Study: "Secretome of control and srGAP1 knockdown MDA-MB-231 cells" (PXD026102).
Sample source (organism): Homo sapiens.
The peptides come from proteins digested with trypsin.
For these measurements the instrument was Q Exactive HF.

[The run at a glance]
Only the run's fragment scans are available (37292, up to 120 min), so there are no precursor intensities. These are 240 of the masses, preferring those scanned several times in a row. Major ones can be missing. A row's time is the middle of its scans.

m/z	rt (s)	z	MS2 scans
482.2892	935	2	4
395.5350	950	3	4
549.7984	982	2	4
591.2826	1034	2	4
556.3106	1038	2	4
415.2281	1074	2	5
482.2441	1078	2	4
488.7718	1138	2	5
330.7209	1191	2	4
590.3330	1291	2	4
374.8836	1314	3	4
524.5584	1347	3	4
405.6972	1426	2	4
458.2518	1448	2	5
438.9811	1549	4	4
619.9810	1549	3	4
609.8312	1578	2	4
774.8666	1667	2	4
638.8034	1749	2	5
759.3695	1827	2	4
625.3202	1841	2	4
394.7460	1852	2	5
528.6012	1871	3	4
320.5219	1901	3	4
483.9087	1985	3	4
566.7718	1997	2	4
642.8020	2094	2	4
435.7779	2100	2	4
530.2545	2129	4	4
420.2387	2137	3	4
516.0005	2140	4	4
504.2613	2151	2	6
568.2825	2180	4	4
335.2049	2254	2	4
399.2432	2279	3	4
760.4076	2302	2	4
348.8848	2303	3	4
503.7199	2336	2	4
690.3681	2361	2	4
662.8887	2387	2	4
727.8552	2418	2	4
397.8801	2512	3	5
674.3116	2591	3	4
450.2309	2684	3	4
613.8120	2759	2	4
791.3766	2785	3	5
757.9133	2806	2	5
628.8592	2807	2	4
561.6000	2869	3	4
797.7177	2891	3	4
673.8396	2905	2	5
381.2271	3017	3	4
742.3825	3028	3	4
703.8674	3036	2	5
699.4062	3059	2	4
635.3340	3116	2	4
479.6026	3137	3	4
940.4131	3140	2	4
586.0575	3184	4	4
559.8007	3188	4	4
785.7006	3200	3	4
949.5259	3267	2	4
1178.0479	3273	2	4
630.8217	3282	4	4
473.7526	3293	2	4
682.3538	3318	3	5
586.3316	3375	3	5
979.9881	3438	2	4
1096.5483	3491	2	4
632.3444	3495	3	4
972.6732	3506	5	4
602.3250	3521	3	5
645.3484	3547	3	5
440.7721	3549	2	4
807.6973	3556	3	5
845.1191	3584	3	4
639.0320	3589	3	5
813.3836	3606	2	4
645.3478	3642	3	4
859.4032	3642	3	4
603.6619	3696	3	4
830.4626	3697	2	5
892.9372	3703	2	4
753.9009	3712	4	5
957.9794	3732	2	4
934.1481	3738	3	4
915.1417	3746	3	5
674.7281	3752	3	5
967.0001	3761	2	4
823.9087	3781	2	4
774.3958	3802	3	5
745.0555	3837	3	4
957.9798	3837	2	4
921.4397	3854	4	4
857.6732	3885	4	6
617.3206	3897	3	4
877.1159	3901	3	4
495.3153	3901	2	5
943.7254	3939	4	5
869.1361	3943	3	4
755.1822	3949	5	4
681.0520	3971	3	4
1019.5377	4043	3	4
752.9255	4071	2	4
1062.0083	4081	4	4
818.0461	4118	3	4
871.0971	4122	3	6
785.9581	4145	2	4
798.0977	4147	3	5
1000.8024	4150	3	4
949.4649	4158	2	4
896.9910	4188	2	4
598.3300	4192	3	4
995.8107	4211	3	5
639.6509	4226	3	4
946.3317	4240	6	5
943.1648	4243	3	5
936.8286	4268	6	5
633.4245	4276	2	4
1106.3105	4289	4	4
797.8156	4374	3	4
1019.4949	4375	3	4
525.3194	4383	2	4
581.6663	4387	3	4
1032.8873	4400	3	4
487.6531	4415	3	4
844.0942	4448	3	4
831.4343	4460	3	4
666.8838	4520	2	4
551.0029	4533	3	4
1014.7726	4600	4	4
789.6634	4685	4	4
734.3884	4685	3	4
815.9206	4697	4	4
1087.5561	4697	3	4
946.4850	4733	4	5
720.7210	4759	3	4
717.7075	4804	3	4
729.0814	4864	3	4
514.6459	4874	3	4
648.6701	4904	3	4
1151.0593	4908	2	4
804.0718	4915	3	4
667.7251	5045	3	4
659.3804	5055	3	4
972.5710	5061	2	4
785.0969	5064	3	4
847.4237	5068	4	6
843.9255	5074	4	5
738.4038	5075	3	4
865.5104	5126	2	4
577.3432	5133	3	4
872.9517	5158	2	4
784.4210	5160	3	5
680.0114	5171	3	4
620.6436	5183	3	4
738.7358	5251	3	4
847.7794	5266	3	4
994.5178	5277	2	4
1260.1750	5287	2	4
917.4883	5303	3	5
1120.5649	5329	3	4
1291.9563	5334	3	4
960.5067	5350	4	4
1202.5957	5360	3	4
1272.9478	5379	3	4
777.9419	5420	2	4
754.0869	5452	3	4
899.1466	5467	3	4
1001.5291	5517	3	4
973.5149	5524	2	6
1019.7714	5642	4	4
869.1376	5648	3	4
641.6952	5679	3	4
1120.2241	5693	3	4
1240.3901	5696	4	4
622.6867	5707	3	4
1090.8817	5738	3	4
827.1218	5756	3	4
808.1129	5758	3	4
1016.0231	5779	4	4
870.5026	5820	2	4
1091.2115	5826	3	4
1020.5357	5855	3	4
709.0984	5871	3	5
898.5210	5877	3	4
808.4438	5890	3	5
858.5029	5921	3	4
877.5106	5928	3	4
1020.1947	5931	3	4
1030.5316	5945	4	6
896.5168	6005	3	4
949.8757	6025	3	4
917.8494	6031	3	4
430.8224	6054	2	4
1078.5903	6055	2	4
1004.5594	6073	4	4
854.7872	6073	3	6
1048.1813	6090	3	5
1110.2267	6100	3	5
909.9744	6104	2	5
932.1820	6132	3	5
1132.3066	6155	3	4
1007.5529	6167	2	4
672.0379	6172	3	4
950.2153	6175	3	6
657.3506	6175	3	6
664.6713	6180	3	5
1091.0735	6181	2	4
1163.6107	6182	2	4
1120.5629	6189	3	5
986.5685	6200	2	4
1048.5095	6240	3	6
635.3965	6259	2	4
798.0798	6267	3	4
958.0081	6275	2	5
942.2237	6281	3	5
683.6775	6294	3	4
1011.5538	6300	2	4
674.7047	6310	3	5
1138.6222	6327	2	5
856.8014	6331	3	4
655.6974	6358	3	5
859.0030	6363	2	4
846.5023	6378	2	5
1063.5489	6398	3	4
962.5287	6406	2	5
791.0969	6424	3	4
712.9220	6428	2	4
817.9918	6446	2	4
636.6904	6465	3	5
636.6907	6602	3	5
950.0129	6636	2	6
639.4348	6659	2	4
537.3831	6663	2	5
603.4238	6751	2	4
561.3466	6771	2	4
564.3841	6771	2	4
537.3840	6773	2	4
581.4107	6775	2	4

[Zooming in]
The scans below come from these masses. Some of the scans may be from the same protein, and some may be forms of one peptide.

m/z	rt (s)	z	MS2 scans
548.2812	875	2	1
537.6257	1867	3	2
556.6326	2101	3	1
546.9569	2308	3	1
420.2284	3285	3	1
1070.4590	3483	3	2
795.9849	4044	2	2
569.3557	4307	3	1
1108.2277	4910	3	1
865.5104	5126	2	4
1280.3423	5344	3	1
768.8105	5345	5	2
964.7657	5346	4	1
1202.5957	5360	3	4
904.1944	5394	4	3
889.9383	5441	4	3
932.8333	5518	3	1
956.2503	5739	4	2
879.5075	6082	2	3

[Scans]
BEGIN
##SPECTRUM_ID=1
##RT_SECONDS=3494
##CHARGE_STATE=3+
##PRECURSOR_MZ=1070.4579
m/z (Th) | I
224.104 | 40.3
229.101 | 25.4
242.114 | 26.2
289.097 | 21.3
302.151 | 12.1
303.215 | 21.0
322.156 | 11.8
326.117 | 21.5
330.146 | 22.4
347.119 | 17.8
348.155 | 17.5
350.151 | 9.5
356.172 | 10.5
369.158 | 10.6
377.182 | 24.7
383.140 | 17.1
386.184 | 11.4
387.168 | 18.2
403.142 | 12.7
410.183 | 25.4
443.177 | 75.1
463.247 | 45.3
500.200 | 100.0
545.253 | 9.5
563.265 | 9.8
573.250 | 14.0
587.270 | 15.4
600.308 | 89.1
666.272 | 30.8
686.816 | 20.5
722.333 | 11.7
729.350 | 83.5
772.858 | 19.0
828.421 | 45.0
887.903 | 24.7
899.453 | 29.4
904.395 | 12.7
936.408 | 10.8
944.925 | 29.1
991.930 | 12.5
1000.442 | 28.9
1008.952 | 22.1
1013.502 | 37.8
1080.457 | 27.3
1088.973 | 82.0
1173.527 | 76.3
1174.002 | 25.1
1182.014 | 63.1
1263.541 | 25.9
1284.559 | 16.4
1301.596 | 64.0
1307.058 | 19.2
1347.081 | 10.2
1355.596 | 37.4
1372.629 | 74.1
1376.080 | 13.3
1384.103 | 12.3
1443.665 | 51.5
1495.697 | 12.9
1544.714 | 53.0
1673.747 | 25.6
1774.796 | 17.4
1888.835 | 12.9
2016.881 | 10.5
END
Matched peaks: -
Proposed peptide: no reliable match

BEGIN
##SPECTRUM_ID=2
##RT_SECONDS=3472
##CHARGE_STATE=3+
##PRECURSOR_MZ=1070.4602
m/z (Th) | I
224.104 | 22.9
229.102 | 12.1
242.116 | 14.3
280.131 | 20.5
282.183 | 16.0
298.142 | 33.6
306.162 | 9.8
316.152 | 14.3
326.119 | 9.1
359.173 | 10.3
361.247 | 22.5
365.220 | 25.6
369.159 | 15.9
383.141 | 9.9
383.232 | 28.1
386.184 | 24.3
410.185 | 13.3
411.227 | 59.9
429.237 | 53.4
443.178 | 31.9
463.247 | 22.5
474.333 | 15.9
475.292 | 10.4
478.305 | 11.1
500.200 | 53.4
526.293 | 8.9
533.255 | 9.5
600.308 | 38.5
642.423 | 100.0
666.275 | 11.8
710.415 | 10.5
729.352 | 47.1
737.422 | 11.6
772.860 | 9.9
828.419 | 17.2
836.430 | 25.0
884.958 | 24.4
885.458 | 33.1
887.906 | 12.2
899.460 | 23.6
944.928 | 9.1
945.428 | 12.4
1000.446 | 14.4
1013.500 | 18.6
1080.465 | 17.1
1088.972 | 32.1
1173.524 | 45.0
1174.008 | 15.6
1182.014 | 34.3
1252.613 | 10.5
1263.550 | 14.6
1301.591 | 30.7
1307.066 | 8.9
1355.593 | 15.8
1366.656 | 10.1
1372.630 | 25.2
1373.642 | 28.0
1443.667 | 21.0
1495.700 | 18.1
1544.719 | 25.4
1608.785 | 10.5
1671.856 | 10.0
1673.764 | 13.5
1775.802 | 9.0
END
Matched peaks: -
Proposed peptide: none found

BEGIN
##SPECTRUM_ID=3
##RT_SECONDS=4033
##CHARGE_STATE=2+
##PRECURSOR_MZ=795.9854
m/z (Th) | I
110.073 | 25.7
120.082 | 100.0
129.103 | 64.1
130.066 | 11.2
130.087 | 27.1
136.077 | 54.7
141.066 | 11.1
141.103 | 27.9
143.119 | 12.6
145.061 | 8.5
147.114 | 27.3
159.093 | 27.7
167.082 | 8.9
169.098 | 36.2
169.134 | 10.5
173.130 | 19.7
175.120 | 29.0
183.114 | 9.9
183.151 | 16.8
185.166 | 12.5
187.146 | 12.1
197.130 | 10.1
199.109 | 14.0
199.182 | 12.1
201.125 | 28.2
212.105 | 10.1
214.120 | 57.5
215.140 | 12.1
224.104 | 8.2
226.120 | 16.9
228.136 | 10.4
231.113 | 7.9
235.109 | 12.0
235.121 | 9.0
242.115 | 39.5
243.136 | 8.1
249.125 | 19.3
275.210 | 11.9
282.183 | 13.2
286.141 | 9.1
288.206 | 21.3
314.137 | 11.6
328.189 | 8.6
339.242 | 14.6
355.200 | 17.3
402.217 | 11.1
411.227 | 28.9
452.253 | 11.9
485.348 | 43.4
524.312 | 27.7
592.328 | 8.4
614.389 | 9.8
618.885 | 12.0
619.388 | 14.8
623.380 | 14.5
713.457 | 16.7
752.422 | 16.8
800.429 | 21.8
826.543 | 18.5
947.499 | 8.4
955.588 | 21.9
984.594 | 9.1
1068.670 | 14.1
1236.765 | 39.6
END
Matched peaks: 147.114 -> y1 +K, 275.210 -> y2 +K, 485.348 -> y4 +PI, 614.389 -> y5 +E, 713.457 -> y6 +V, 826.543 -> y7 +L, 955.588 -> y8 +E, 1068.670 -> y9 +L, 1236.765 -> y11 +PA, 618.885 -> y11^2+, 242.115 -> b2 +[+27.9949]-NV, 355.200 -> b3 +I, 452.253 -> b4 +P, 129.103 -> y1-H2O, 130.087 -> y1-NH3, 224.104 -> b2-H2O, 214.120 -> a2, 282.183 -> int IPA, 339.242 -> int PIK, 411.227 -> int PALE, 524.312 -> int PALEL, 623.380 -> int PALELV, 619.388 -> y11^2+ isotope
Proposed peptide: [+27.9949]-NVIPALELVEPIKK
Probability: 0.80
Also possible: nothing close

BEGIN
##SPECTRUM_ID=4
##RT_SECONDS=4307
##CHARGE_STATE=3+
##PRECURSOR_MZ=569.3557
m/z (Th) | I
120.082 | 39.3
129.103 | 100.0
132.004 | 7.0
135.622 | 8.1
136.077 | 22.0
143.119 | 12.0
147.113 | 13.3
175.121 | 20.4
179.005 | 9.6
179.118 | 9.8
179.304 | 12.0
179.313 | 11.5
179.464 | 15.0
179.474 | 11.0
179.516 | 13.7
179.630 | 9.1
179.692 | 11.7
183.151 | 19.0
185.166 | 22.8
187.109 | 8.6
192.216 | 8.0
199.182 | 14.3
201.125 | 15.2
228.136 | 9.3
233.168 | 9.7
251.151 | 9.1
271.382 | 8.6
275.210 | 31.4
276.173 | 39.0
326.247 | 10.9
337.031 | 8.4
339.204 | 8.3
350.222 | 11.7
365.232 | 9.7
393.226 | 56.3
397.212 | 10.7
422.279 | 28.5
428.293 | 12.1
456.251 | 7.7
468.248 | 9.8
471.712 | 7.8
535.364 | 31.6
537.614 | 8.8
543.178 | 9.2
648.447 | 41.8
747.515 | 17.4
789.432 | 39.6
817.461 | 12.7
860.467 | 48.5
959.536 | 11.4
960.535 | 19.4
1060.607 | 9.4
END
Matched peaks: 147.113 -> y1 +K, 275.210 -> y2 +K, 422.279 -> y3 +F, 535.364 -> y4 +I, 648.447 -> y5 +I, 747.515 -> y6 +V, 393.226 -> b3 +[+43.0058]-VLH, 789.432 -> b7, 860.467 -> b8 +A, 959.536 -> b9 +V, 129.103 -> y1-H2O, 365.232 -> a3, 228.136 -> int GAV, 326.247 -> int VII, 397.212 -> int PLEG, 468.248 -> int PLEGA, 120.082 -> immonium F
Proposed peptide: [+43.0058]-VLHPLEGAVVIIFKK
Probability: 0.85
Also possible: nothing close

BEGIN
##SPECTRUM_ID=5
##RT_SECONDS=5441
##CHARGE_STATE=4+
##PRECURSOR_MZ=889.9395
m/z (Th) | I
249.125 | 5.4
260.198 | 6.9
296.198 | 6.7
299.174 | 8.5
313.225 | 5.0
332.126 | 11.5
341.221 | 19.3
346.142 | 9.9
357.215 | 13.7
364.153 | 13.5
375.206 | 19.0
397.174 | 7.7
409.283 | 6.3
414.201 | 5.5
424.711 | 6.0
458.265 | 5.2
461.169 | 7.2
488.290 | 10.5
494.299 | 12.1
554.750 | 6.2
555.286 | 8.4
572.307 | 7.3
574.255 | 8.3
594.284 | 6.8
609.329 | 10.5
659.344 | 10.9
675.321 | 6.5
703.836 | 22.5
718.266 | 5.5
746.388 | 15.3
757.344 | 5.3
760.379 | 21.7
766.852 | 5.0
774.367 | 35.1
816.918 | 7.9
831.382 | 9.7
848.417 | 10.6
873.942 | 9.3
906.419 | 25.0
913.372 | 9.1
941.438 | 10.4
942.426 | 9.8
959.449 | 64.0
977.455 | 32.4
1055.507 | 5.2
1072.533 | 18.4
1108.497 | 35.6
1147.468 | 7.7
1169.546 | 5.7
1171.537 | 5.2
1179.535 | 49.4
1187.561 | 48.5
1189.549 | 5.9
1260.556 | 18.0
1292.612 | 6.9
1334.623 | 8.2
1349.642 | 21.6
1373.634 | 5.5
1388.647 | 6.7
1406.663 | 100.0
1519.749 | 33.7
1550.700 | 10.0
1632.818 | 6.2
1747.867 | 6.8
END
Matched peaks: 260.198 -> y2 +LK, 494.299 -> y4 +SF, 609.329 -> y5 +D, 746.388 -> y6 +H, 906.419 -> y7 +C[+57.0215], 977.455 -> y8 +A, 1108.497 -> y9 +M, 554.750 -> y9^2+, 1179.535 -> y10 +A, 1292.612 -> y11 +L, 1349.642 -> y12 +G, 675.321 -> y12^2+, 1406.663 -> y13 +G, 703.836 -> y13^2+, 1519.749 -> y14 +I, 760.379 -> y14^2+, 816.918 -> y15^2+ +L, 873.942 -> y16^2+ +N, 357.215 -> b3 +KLD, 458.265 -> b4 +T, 572.307 -> b5 +N, 659.344 -> b6 +S, 774.367 -> b7 +D, 831.382 -> b8 +G, 959.449 -> b9 +Q, 1072.533 -> b10 +L, 1187.561 -> b11 +D, 594.284 -> b11^2+, 1334.623 -> b12 +F, 1550.700 -> b14 +SE, 1388.647 -> y13-H2O, 555.286 -> b5-NH3, 757.344 -> b7-NH3, 941.438 -> b9-H2O, 942.426 -> b9-NH3, 1055.507 -> b10-NH3, 1169.546 -> b11-H2O, 766.852 -> b14-H2O^2+, 299.174 -> int GQL, 341.221 -> int LNL, 346.142 -> int FSE-H2O, 364.153 -> int FSE, 375.206 -> int FLN, 414.201 -> int DGQL, 488.290 -> int FLNL
Proposed peptide: KLDTNSDGQLDFSEFLNLIGGLAMAC[+57.0215]HDSFLK
Probability: 0.99
Also possible: nothing close

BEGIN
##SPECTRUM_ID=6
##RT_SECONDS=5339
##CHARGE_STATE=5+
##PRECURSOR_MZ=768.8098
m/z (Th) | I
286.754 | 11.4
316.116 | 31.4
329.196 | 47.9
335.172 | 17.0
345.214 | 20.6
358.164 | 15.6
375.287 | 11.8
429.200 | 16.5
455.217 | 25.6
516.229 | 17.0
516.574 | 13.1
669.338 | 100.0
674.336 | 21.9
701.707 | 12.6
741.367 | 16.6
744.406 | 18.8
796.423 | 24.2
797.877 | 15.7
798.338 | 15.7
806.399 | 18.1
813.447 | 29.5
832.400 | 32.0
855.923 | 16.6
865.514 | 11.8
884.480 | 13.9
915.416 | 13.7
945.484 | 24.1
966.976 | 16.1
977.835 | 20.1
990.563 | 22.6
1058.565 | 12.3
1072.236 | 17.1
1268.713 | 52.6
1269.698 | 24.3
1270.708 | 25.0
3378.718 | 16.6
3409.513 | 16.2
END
Matched peaks: 329.196 -> y3 +GPR, 669.338 -> y6 +PQD, 335.172 -> y6^2+, 832.400 -> y7 +Y, 945.484 -> y8 +L, 1058.565 -> y9 +L, 1268.713 -> y11 +PL, 813.447 -> b7, 796.423 -> b7-NH3, 741.367 -> b13-H2O^2+, 855.923 -> b15-NH3^2+, 358.164 -> int ELD, 455.217 -> int PELD, 674.336 -> int PFMANI
Proposed peptide: QLESNKIPELDMTEVVAPFMANIPLLLYPQDGPR with an M+1 precursor
Probability: 0.55
Also possible: nothing close

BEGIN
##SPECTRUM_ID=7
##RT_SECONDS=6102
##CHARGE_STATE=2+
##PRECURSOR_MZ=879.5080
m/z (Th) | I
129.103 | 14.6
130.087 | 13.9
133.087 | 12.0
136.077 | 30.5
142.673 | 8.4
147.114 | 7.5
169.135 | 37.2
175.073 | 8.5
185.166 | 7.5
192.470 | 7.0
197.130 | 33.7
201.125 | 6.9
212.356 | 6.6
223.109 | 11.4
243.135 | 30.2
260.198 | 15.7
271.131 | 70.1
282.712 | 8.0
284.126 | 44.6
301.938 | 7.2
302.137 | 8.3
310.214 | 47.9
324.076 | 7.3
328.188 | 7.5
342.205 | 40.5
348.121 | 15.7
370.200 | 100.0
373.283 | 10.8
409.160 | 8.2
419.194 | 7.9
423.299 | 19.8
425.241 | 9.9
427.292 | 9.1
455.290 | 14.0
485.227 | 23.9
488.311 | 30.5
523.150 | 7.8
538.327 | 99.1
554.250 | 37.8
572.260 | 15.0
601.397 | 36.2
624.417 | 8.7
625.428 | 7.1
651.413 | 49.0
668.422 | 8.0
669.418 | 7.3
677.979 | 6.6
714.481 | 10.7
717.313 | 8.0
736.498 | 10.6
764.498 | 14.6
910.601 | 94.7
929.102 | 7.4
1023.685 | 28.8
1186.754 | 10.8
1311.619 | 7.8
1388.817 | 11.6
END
Matched peaks: 147.114 -> y1 +K, 260.198 -> y2 +I, 373.283 -> y3 +I, 488.311 -> y4 +D, 601.397 -> y5 +L, 714.481 -> y6 +I, 910.601 -> y8 +PV, 1023.685 -> y9 +L, 1186.754 -> y10 +Y, 1388.817 -> y12 +DS, 271.131 -> b2 +[+27.9949]-EI, 370.200 -> b3 +V, 485.227 -> b4 +D, 572.260 -> b5 +S, 129.103 -> y1-H2O, 130.087 -> y1-NH3, 554.250 -> b5-H2O, 717.313 -> b6-H2O, 243.135 -> a2, 342.205 -> a3, 169.135 -> int PV-CO, 197.130 -> int PV, 284.126 -> int VDS-H2O, 302.137 -> int VDS, 310.214 -> int LPV, 328.188 -> int IVD, 423.299 -> int LPVI, 455.290 -> int ILDI, 538.327 -> int PVILD, 651.413 -> int PVILDI, 136.077 -> immonium Y
Proposed peptide: [+27.9949]-EIVDSYLPVILDIIK
Probability: 0.90
Also possible: nothing close

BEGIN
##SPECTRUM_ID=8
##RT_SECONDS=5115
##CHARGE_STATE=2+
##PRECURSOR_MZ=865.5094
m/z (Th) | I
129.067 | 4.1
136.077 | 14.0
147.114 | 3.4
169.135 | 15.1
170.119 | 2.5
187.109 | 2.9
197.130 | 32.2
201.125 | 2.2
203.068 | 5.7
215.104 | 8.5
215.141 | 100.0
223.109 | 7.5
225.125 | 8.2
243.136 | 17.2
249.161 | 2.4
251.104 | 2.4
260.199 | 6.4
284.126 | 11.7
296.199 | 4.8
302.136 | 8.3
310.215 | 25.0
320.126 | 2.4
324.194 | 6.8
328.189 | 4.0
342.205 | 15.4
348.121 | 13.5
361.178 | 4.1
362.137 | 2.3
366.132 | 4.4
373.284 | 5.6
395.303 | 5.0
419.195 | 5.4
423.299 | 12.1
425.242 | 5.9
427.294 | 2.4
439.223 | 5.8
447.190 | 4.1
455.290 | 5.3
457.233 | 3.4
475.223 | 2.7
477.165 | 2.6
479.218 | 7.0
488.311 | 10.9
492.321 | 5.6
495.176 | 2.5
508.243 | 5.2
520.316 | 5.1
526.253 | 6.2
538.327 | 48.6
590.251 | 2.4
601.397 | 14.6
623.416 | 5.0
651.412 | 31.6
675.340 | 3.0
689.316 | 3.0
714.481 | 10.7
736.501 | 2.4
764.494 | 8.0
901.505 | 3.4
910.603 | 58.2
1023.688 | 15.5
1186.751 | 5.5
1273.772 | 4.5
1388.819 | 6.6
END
Against scan 7, this peptide measures about 28.00 Da lighter. Shared peaks include that scan's y3, y4, y5, y6, y8, y9, y10 and y12. Shifted by that mass: that scan's b2 to 243.136, b3 to 342.205, b4 to 457.233.
Matched peaks: 147.114 -> y1 +K, 260.199 -> y2 +I, 373.284 -> y3 +I, 488.311 -> y4 +D, 601.397 -> y5 +L, 714.481 -> y6 +I, 910.603 -> y8 +PV, 1023.688 -> y9 +L, 1186.751 -> y10 +Y, 1388.819 -> y12 +DS, 243.136 -> b2 +EI, 342.205 -> b3 +V, 457.233 -> b4 +D, 225.125 -> b2-H2O, 324.194 -> b3-H2O, 439.223 -> b4-H2O, 526.253 -> b5-H2O, 689.316 -> b6-H2O, 215.141 -> a2, 169.135 -> int PV-CO, 187.109 -> int VD-CO, 197.130 -> int PV, 203.068 -> int DS, 215.104 -> int VD, 223.109 -> int SY-CO, 251.104 -> int SY, 284.126 -> int VDS-H2O, 302.136 -> int VDS, 310.215 -> int LPV, 328.189 -> int IVD, 348.121 -> int DSY-H2O, 366.132 -> int DSY, 423.299 -> int LPVI, 455.290 -> int ILDI, 479.218 -> int DSYL, 538.327 -> int PVILD, 651.412 -> int PVILDI, 136.077 -> immonium Y
Proposed peptide: EIVDSYLPVILDIIK
Probability: 0.99
Also possible: nothing close

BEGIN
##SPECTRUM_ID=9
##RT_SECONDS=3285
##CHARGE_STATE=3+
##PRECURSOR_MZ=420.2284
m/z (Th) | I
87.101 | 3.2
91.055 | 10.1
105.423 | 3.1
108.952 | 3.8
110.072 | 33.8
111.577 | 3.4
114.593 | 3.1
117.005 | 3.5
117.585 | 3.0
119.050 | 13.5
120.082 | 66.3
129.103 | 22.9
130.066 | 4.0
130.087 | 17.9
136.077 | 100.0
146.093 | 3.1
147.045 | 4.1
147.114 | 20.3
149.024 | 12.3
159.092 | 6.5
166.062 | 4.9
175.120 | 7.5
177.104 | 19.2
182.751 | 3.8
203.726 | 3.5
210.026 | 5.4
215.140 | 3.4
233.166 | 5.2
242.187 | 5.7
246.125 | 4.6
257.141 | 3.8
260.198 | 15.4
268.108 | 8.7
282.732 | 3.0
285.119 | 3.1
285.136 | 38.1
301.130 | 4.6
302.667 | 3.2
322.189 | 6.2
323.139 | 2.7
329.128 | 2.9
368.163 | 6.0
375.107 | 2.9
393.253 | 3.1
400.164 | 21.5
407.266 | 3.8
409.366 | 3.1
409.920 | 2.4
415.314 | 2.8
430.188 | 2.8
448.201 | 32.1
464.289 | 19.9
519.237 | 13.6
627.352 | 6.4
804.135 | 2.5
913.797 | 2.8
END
Matched peaks: 147.114 -> y1 +K, 260.198 -> y2 +L, 407.266 -> y3 +F, 464.289 -> y4 +G, 627.352 -> y5 +Y, 285.136 -> b2 +FH, 448.201 -> b3 +Y, 519.237 -> b4 +A, 129.103 -> y1-H2O, 130.087 -> y1-NH3, 242.187 -> y2-H2O, 430.188 -> b3-H2O, 257.141 -> a2, 301.130 -> int HY, 368.163 -> int YGF, 110.072 -> immonium H, 120.082 -> immonium F, 136.077 -> immonium Y
Proposed peptide: FHYAIYGFLK
Probability: 0.99
Also possible: nothing close

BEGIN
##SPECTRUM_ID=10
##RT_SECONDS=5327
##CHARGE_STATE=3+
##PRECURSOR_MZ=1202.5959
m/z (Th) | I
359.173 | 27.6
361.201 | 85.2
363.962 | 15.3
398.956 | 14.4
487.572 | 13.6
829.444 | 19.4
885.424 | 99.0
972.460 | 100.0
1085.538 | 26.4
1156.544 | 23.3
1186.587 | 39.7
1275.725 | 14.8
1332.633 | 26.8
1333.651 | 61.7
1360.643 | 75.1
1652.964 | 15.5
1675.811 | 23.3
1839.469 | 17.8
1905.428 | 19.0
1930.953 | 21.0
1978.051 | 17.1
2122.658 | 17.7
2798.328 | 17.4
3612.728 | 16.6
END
Matched peaks: 361.201 -> y2 +WR, 885.424 -> y7, 972.460 -> y8 +S, 1085.538 -> y9 +L, 1186.587 -> y10 +T, 1333.651 -> y11 +F, 1675.811 -> y14 +QDV, 829.444 -> b7, 1156.544 -> b10 +PDD, 1360.643 -> b12 +GF, 1930.953 -> b17, 1332.633 -> a12, 359.173 -> int PFN
Proposed peptide: AQLLC[+57.0215]SRPDDGFPFNVLQDVFTLSPSPQDWR
Probability: 0.90
Also possible: nothing close

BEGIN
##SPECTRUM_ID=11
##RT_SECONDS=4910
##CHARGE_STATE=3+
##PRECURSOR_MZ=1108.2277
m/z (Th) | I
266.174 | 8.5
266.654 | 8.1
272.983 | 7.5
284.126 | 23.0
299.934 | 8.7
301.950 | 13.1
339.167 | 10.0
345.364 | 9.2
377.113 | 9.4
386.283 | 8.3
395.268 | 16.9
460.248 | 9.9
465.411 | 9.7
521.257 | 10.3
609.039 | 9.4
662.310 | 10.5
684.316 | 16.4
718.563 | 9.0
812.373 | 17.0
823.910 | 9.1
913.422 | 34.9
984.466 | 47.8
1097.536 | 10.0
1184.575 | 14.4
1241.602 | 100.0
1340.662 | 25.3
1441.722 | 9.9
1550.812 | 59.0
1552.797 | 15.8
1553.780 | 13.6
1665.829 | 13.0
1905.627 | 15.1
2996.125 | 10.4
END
Matched peaks: 521.257 -> y4, 684.316 -> y5 +Y, 812.373 -> y6 +Q, 913.422 -> y7 +T, 984.466 -> y8 +A, 1097.536 -> y9 +I, 1184.575 -> y10 +S, 1241.602 -> y11 +G, 1340.662 -> y12 +V, 1550.812 -> y14 +PL, 1665.829 -> y15 +D, 395.268 -> b4-H2O, 284.126 -> int PAD, 377.113 -> int TDC[+57.0215]
Proposed peptide: VLLSIC[+57.0215]SLLTDC[+57.0215]NPADPLVGSIATQYMTNR
Probability: 0.90
Also possible: nothing close

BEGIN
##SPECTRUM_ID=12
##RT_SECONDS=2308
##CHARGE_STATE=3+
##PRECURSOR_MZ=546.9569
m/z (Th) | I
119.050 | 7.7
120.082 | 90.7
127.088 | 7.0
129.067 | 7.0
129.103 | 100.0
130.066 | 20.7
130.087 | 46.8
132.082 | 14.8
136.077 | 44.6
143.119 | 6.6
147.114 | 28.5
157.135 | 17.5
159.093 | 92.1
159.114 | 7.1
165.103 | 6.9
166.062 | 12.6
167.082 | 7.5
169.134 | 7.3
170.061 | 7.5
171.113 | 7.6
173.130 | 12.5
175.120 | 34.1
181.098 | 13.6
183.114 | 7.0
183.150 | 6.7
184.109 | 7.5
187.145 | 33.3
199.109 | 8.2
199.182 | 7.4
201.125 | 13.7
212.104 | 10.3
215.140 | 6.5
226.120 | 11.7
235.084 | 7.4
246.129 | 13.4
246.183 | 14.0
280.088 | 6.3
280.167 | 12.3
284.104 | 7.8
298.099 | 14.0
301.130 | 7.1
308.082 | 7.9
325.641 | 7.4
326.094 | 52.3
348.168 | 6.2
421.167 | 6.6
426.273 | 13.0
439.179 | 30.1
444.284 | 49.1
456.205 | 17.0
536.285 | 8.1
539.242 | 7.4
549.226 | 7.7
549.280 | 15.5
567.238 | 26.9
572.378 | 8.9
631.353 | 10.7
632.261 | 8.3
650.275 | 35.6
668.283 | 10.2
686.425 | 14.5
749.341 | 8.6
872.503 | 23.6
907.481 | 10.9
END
Matched peaks: 147.114 -> y1 +K, 246.183 -> y2 +V, 444.284 -> y4 +PT, 572.378 -> y5 +K, 686.425 -> y6 +N, 872.503 -> y7 +W, 166.062 -> b1 +[+27.9949]-H, 326.094 -> b2 +C[+57.0215], 439.179 -> b3 +L, 567.238 -> b4 +Q, 668.283 -> b5 +T, 129.103 -> y1-H2O, 130.087 -> y1-NH3, 426.273 -> y4-H2O, 308.082 -> b2-H2O, 421.167 -> b3-H2O, 549.226 -> b4-H2O, 650.275 -> b5-H2O, 325.641 -> b5-H2O^2+, 749.341 -> b6-H2O, 298.099 -> a2, 539.242 -> a4, 171.113 -> int PT-CO, 173.130 -> int TV-CO, 181.098 -> int PT-H2O, 183.114 -> int TV-H2O, 199.109 -> int PT, 201.125 -> int TV, 301.130 -> int WN, 159.093 -> immonium W
Proposed peptide: [+27.9949]-HC[+57.0215]LQTVWNKPTVK
Probability: 0.90
Also possible: nothing close

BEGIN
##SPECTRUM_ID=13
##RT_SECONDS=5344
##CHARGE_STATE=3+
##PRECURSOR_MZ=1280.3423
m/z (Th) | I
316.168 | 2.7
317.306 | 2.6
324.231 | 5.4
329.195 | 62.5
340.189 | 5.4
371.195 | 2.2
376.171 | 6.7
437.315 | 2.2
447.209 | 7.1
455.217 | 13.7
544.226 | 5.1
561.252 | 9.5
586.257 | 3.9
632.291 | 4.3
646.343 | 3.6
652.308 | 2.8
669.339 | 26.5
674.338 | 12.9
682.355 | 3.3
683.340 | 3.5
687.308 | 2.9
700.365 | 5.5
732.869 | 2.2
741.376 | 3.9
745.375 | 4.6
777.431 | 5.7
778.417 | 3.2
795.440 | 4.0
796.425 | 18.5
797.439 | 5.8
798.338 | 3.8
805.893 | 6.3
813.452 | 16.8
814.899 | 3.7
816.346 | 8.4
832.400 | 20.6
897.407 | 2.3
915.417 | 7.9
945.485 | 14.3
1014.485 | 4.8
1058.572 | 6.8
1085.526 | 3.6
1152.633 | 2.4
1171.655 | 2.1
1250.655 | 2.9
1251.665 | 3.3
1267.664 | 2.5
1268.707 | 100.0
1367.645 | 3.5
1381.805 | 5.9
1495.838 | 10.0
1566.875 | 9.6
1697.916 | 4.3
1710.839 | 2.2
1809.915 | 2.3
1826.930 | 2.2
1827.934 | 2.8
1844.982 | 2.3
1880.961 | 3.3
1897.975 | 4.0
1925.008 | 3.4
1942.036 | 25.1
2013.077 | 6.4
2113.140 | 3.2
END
Matched peaks: 329.195 -> y3 +GPR, 669.339 -> y6 +PQD, 832.400 -> y7 +Y, 945.485 -> y8 +L, 1058.572 -> y9 +L, 1171.655 -> y10 +L, 1268.707 -> y11 +P, 1381.805 -> y12 +I, 1495.838 -> y13 +N, 1566.875 -> y14 +A, 1697.916 -> y15 +M, 1844.982 -> y16 +F, 1942.036 -> y17 +P, 2013.077 -> y18 +A, 371.195 -> b3 +QLE, 700.365 -> b6 +SNK, 813.452 -> b7 +I, 1152.633 -> b10 +PEL, 1267.664 -> b11 +D, 814.899 -> b14^2+ +MTE, 1826.930 -> b16 +VV, 1897.975 -> b17 +A, 652.308 -> y6-NH3, 1925.008 -> y17-NH3, 682.355 -> b6-H2O, 683.340 -> b6-NH3, 795.440 -> b7-H2O, 796.425 -> b7-NH3, 741.376 -> b13-H2O^2+, 805.893 -> b14-H2O^2+, 1710.839 -> b15-NH3, 1809.915 -> b16-NH3, 316.168 -> int APF, 324.231 -> int IPL, 340.189 -> int IPE, 376.171 -> int PFM, 437.315 -> int IPLL, 447.209 -> int APFM, 455.217 -> int PELD, 561.252 -> int PFMAN, 586.257 -> int PELDM, 674.338 -> int PFMANI, 687.308 -> int PELDMT, 1827.934 -> b16 isotope
Proposed peptide: QLESNKIPELDMTEVVAPFMANIPLLLYPQDGPR
Probability: 0.99
Also possible: nothing close

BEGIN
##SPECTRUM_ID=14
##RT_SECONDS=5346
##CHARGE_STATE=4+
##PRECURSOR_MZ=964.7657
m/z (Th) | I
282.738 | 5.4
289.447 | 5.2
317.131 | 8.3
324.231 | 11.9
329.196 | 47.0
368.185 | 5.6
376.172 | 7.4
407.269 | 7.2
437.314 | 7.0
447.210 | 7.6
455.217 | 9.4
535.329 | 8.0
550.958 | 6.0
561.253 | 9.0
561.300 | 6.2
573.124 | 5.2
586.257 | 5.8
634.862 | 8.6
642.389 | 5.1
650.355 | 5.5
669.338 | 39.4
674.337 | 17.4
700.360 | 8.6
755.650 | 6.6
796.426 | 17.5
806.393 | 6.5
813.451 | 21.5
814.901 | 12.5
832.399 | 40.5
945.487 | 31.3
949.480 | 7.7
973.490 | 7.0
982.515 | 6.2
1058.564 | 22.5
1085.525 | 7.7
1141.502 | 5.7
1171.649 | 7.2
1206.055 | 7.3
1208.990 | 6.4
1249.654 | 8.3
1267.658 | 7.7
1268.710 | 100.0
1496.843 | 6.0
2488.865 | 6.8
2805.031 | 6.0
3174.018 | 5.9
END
Matched peaks: 329.196 -> y3 +GPR, 669.338 -> y6 +PQD, 832.399 -> y7 +Y, 945.487 -> y8 +L, 1058.564 -> y9 +L, 1171.649 -> y10 +L, 1268.710 -> y11 +P, 634.862 -> y11^2+, 700.360 -> b6, 813.451 -> b7 +I, 1267.658 -> b11, 814.901 -> b14^2+ +MTE, 949.480 -> b17^2+ +VVA, 796.426 -> b7-NH3, 1249.654 -> b11-H2O, 806.393 -> b14-NH3^2+, 324.231 -> int IPL, 437.314 -> int IPLL, 455.217 -> int PELD, 586.257 -> int PELDM
Proposed peptide: QLESNKIPELDMTEVVAPFM[+15.9949]ANIPLLLYPQDGPR with an M+1 precursor
Probability: 0.75
Also possible: QLESNKIPELDMTEVVAPFM[+15.9949]AN[+0.9840]IPLLLYPQDGPR - 0.10; QLESNKIPELDMTEVVAP[+15.9949]FMANIPLLLYPQDGPR with an M+1 precursor - 0.05

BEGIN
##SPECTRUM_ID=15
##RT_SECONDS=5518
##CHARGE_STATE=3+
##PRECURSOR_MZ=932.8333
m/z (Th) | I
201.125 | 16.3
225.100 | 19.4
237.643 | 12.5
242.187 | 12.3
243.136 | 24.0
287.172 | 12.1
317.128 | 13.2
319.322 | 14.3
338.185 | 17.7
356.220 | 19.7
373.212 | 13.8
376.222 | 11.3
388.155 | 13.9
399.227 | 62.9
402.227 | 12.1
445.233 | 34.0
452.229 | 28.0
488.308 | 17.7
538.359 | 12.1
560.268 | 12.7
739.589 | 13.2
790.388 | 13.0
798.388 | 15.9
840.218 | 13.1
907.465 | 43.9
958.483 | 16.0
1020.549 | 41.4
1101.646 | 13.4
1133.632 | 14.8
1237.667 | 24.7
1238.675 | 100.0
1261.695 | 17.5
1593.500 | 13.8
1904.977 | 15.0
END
Matched peaks: 488.308 -> y4, 225.100 -> b2 +SH, 338.185 -> b3 +I, 452.229 -> b4 +N, 907.465 -> b9, 1020.549 -> b10 +L, 1133.632 -> b11 +L, 1261.695 -> b12 +Q, 790.388 -> b8-H2O, 445.233 -> b9-H2O^2+
Proposed peptide: SHINPTGTVLLQLENTMQMSLKDLL
Probability: 0.90
Also possible: nothing close

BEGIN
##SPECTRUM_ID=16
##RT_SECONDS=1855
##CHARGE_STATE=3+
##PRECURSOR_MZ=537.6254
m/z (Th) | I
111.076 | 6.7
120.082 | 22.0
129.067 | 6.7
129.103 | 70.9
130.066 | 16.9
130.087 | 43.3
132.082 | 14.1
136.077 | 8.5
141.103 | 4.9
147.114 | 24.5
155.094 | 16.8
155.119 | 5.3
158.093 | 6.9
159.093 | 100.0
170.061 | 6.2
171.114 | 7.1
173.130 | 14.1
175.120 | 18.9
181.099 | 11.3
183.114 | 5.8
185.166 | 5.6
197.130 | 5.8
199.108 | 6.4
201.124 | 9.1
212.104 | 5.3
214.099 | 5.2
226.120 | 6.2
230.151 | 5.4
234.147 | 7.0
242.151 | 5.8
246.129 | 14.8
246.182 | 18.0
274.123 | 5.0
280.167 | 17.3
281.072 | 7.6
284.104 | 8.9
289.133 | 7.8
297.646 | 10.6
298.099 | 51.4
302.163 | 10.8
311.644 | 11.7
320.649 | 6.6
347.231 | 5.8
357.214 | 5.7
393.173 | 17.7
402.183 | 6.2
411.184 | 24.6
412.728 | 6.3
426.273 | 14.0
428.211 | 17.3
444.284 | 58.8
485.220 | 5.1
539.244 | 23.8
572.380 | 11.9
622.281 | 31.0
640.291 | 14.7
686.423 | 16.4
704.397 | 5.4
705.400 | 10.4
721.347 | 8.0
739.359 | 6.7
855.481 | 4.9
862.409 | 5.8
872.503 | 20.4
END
Relative to scan 12, this peptide measures about 27.99 Da lighter. Recurring here: scan 12's y1, y2, y4, y5, y6 and y7. Moved by the same mass: scan 12's b2 to 298.099, b3 to 411.184, b4 to 539.244, b5 to 640.291.
Matched peaks: 147.114 -> y1 +K, 246.182 -> y2 +V, 347.231 -> y3 +T, 444.284 -> y4 +P, 572.380 -> y5 +K, 686.423 -> y6 +N, 872.503 -> y7 +W, 298.099 -> b2 +HC[+57.0215], 411.184 -> b3 +L, 539.244 -> b4 +Q, 640.291 -> b5 +T, 320.649 -> b5^2+, 739.359 -> b6 +V, 129.103 -> y1-H2O, 130.087 -> y1-NH3, 426.273 -> y4-H2O, 855.481 -> y7-NH3, 393.173 -> b3-H2O, 622.281 -> b5-H2O, 311.644 -> b5-H2O^2+, 721.347 -> b6-H2O, 171.114 -> int PT-CO, 173.130 -> int TV-CO, 181.099 -> int PT-H2O, 183.114 -> int TV-H2O, 199.108 -> int PT, 201.124 -> int TV, 242.151 -> int LQ, 246.129 -> int C[+57.0215]L-CO, 274.123 -> int C[+57.0215]L, 402.183 -> int C[+57.0215]LQ, 159.093 -> immonium W
Proposed peptide: HC[+57.0215]LQTVWNKPTVK
Probability: 0.99
Also possible: nothing close

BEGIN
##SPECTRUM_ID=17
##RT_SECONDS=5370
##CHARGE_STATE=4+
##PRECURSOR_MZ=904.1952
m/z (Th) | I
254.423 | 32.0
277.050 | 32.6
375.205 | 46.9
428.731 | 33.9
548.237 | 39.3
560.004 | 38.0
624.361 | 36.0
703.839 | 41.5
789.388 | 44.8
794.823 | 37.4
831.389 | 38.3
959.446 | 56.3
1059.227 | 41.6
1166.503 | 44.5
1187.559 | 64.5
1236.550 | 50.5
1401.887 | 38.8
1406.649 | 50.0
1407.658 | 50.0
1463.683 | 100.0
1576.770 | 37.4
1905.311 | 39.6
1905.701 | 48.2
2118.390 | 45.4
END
Matched peaks: 1236.550 -> y10, 703.839 -> y12^2+ +GL, 1463.683 -> y13 +G, 1576.770 -> y14 +I, 831.389 -> b8, 959.446 -> b9 +Q, 1187.559 -> b11 +LD, 375.205 -> int FLN
Proposed peptide: KLDTNSDGQLDFSEFLNLIGGLAMAC[+57.0215]H[+57.0215]DSFLK
Probability: 0.25
Also possible: KLDTNSDGQLDFSEFLNLIGGLAMAC[+57.0215]HD[+57.0215]SFLK - 0.05; KLDTNSDGQLDFSEFLNLIGGLAM[+57.0215]AC[+57.0215]HDSFLK - 0.05
Same sequence; the site is what is uncertain.

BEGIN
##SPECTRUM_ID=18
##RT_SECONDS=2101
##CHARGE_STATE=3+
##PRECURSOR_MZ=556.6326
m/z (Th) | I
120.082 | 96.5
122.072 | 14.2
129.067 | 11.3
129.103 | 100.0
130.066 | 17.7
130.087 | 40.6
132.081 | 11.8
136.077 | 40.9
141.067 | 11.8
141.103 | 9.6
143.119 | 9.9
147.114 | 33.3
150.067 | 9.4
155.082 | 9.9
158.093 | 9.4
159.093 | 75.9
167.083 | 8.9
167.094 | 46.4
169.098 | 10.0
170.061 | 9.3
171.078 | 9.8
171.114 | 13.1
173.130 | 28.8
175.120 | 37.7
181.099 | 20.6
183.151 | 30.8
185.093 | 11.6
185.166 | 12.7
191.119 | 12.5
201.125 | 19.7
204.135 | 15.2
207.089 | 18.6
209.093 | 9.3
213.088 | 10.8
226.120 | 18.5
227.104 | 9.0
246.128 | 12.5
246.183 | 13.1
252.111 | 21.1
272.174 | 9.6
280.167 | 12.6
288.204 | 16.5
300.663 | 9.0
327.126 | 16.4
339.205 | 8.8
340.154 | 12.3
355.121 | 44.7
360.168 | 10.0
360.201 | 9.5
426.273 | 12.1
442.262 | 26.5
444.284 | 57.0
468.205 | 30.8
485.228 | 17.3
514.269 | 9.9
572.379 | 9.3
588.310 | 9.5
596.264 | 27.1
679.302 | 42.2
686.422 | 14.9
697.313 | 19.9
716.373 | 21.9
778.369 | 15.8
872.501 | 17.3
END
Matched peaks: 147.114 -> y1 +K, 246.183 -> y2 +V, 444.284 -> y4 +PT, 572.379 -> y5 +K, 686.422 -> y6 +N, 872.501 -> y7 +W, 355.121 -> b2 +H[+57.0215]C[+57.0215], 468.205 -> b3 +L, 596.264 -> b4 +Q, 697.313 -> b5 +T, 129.103 -> y1-H2O, 130.087 -> y1-NH3, 426.273 -> y4-H2O, 679.302 -> b5-H2O, 340.154 -> b5-H2O^2+, 778.369 -> b6-H2O, 167.094 -> a1, 327.126 -> a2, 159.093 -> immonium W
Proposed peptide: H[+57.0215]C[+57.0215]LQTVWNKPTVK
Probability: 0.45
Also possible: [+57.0215]-HC[+57.0215]LQTVWNKPTVK - 0.40
Same sequence; the site is what is uncertain.

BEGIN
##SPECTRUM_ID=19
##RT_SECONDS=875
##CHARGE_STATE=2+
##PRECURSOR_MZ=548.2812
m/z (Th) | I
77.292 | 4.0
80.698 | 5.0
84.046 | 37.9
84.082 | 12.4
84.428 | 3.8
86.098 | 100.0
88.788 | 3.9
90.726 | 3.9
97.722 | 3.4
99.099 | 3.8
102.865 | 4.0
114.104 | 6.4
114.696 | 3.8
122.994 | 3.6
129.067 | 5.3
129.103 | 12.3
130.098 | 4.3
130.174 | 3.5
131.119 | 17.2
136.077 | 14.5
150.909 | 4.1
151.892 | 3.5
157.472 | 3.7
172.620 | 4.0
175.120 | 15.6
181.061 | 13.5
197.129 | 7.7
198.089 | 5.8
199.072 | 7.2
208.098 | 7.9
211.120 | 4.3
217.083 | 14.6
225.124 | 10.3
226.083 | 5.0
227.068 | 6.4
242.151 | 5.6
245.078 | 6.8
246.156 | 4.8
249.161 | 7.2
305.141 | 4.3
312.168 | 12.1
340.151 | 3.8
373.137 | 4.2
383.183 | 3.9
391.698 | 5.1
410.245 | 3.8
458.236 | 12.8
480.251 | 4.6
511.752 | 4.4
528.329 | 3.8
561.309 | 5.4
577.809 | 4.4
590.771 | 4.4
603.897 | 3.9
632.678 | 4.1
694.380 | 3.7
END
Matched peaks: -
Proposed peptide: no peptide assigned

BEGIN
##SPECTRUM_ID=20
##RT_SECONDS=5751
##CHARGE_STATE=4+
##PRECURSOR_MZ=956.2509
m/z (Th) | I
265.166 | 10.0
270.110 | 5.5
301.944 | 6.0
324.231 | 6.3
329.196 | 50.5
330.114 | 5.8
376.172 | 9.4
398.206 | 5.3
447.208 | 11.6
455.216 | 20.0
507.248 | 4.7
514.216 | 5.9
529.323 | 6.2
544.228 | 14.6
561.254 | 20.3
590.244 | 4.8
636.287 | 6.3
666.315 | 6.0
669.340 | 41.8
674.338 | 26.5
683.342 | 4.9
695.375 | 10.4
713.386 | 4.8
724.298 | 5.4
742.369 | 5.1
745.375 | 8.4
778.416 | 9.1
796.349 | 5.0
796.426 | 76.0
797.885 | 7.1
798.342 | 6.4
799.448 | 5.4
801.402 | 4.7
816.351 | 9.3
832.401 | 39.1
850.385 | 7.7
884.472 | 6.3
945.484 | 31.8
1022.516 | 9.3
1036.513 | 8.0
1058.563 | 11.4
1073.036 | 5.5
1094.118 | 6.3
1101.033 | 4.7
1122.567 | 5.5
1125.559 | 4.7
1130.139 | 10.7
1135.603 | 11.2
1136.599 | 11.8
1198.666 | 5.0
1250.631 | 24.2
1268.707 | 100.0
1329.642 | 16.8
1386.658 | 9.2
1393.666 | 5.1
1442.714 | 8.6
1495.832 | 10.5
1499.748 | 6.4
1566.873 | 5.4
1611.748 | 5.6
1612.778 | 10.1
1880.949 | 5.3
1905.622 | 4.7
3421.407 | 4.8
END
Compared with scan 13, the neutral mass is about 17.03 Da lighter. Shared peaks include scan 13's y3, y6, y7, y8, y9, y11, y13 and y14. Shifted by that mass: that scan's b6 to 683.342, b7 to 796.426, b10 to 1135.603, b11 to 1250.631, b17 to 1880.949.
Matched peaks: 329.196 -> y3 +GPR, 669.340 -> y6 +PQD, 832.401 -> y7 +Y, 945.484 -> y8 +L, 1058.563 -> y9 +L, 1268.707 -> y11 +PL, 1495.832 -> y13 +NI, 1566.873 -> y14 +A, 683.342 -> b6, 796.426 -> b7 +I, 1022.516 -> b9 +PE, 1135.603 -> b10 +L, 1250.631 -> b11 +D, 1611.748 -> b14 +MTE, 1880.949 -> b17 +VVA, 666.315 -> b6-NH3, 778.416 -> b7-H2O, 797.885 -> b14-NH3^2+, 270.110 -> int DGP, 324.231 -> int IPL, 376.172 -> int PFM, 447.208 -> int APFM, 455.216 -> int PELD, 561.254 -> int PFMAN, 674.338 -> int PFMANI, 1136.599 -> b10 isotope
Proposed peptide: [-17.0265]-QLESNKIPELDMTEVVAPFMANIPLLLYPQDGPR
Probability: 0.90
Also possible: nothing close

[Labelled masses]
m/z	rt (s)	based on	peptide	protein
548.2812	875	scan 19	unknown	-
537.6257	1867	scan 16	HC[+57.0215]LQTVWNKPTVK	PSAP
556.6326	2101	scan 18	H[+57.0215]C[+57.0215]LQTVWNKPTVK (site uncertain)	PSAP
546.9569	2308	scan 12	[+27.9949]-HC[+57.0215]LQTVWNKPTVK	PSAP
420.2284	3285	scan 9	FHYAIYGFLK	MAMDC2
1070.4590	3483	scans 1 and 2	unknown	-
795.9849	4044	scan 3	[+27.9949]-NVIPALELVEPIKK (uncertain)	PSAP, if the peptide is right
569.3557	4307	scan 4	[+43.0058]-VLHPLEGAVVIIFKK	ALCAM
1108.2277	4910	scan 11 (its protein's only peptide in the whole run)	VLLSIC[+57.0215]SLLTDC[+57.0215]NPADPLVGSIATQYMTNR	UBE2E1 (or a close relative) (rests on one peptide)
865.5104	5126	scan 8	EIVDSYLPVILDIIK	PSAP
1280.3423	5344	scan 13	QLESNKIPELDMTEVVAPFMANIPLLLYPQDGPR	PSAP
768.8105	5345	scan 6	QLESNKIPELDMTEVVAPFMANIPLLLYPQDGPR with an M+1 precursor (uncertain)	PSAP, if the peptide is right
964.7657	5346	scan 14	QLESNKIPELDMTEVVAPFM[+15.9949]ANIPLLLYPQDGPR with an M+1 precursor (modification uncertain)	PSAP
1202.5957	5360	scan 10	AQLLC[+57.0215]SRPDDGFPFNVLQDVFTLSPSPQDWR	SEMA4B
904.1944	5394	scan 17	KLDTNSDGQLDFSEFLNLIGGLAMAC[+57.0215]H[+57.0215]DSFLK (only a guess)	S100A11, if the peptide is right
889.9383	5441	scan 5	KLDTNSDGQLDFSEFLNLIGGLAMAC[+57.0215]HDSFLK	S100A11
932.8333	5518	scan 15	SHINPTGTVLLQLENTMQMSLKDLL	GLA
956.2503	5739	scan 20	[-17.0265]-QLESNKIPELDMTEVVAPFMANIPLLLYPQDGPR	PSAP
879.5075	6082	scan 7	[+27.9949]-EIVDSYLPVILDIIK	PSAP

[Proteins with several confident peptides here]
- Scans 7, 8, 12, 13, 14, 16, 18 and 20: 3 peptides of Prosaposin (PSAP, P07602). These scans cover residues 47-59, 108-122 and 153-186 of its 524 residues. Scans 3 and 6 may belong here too.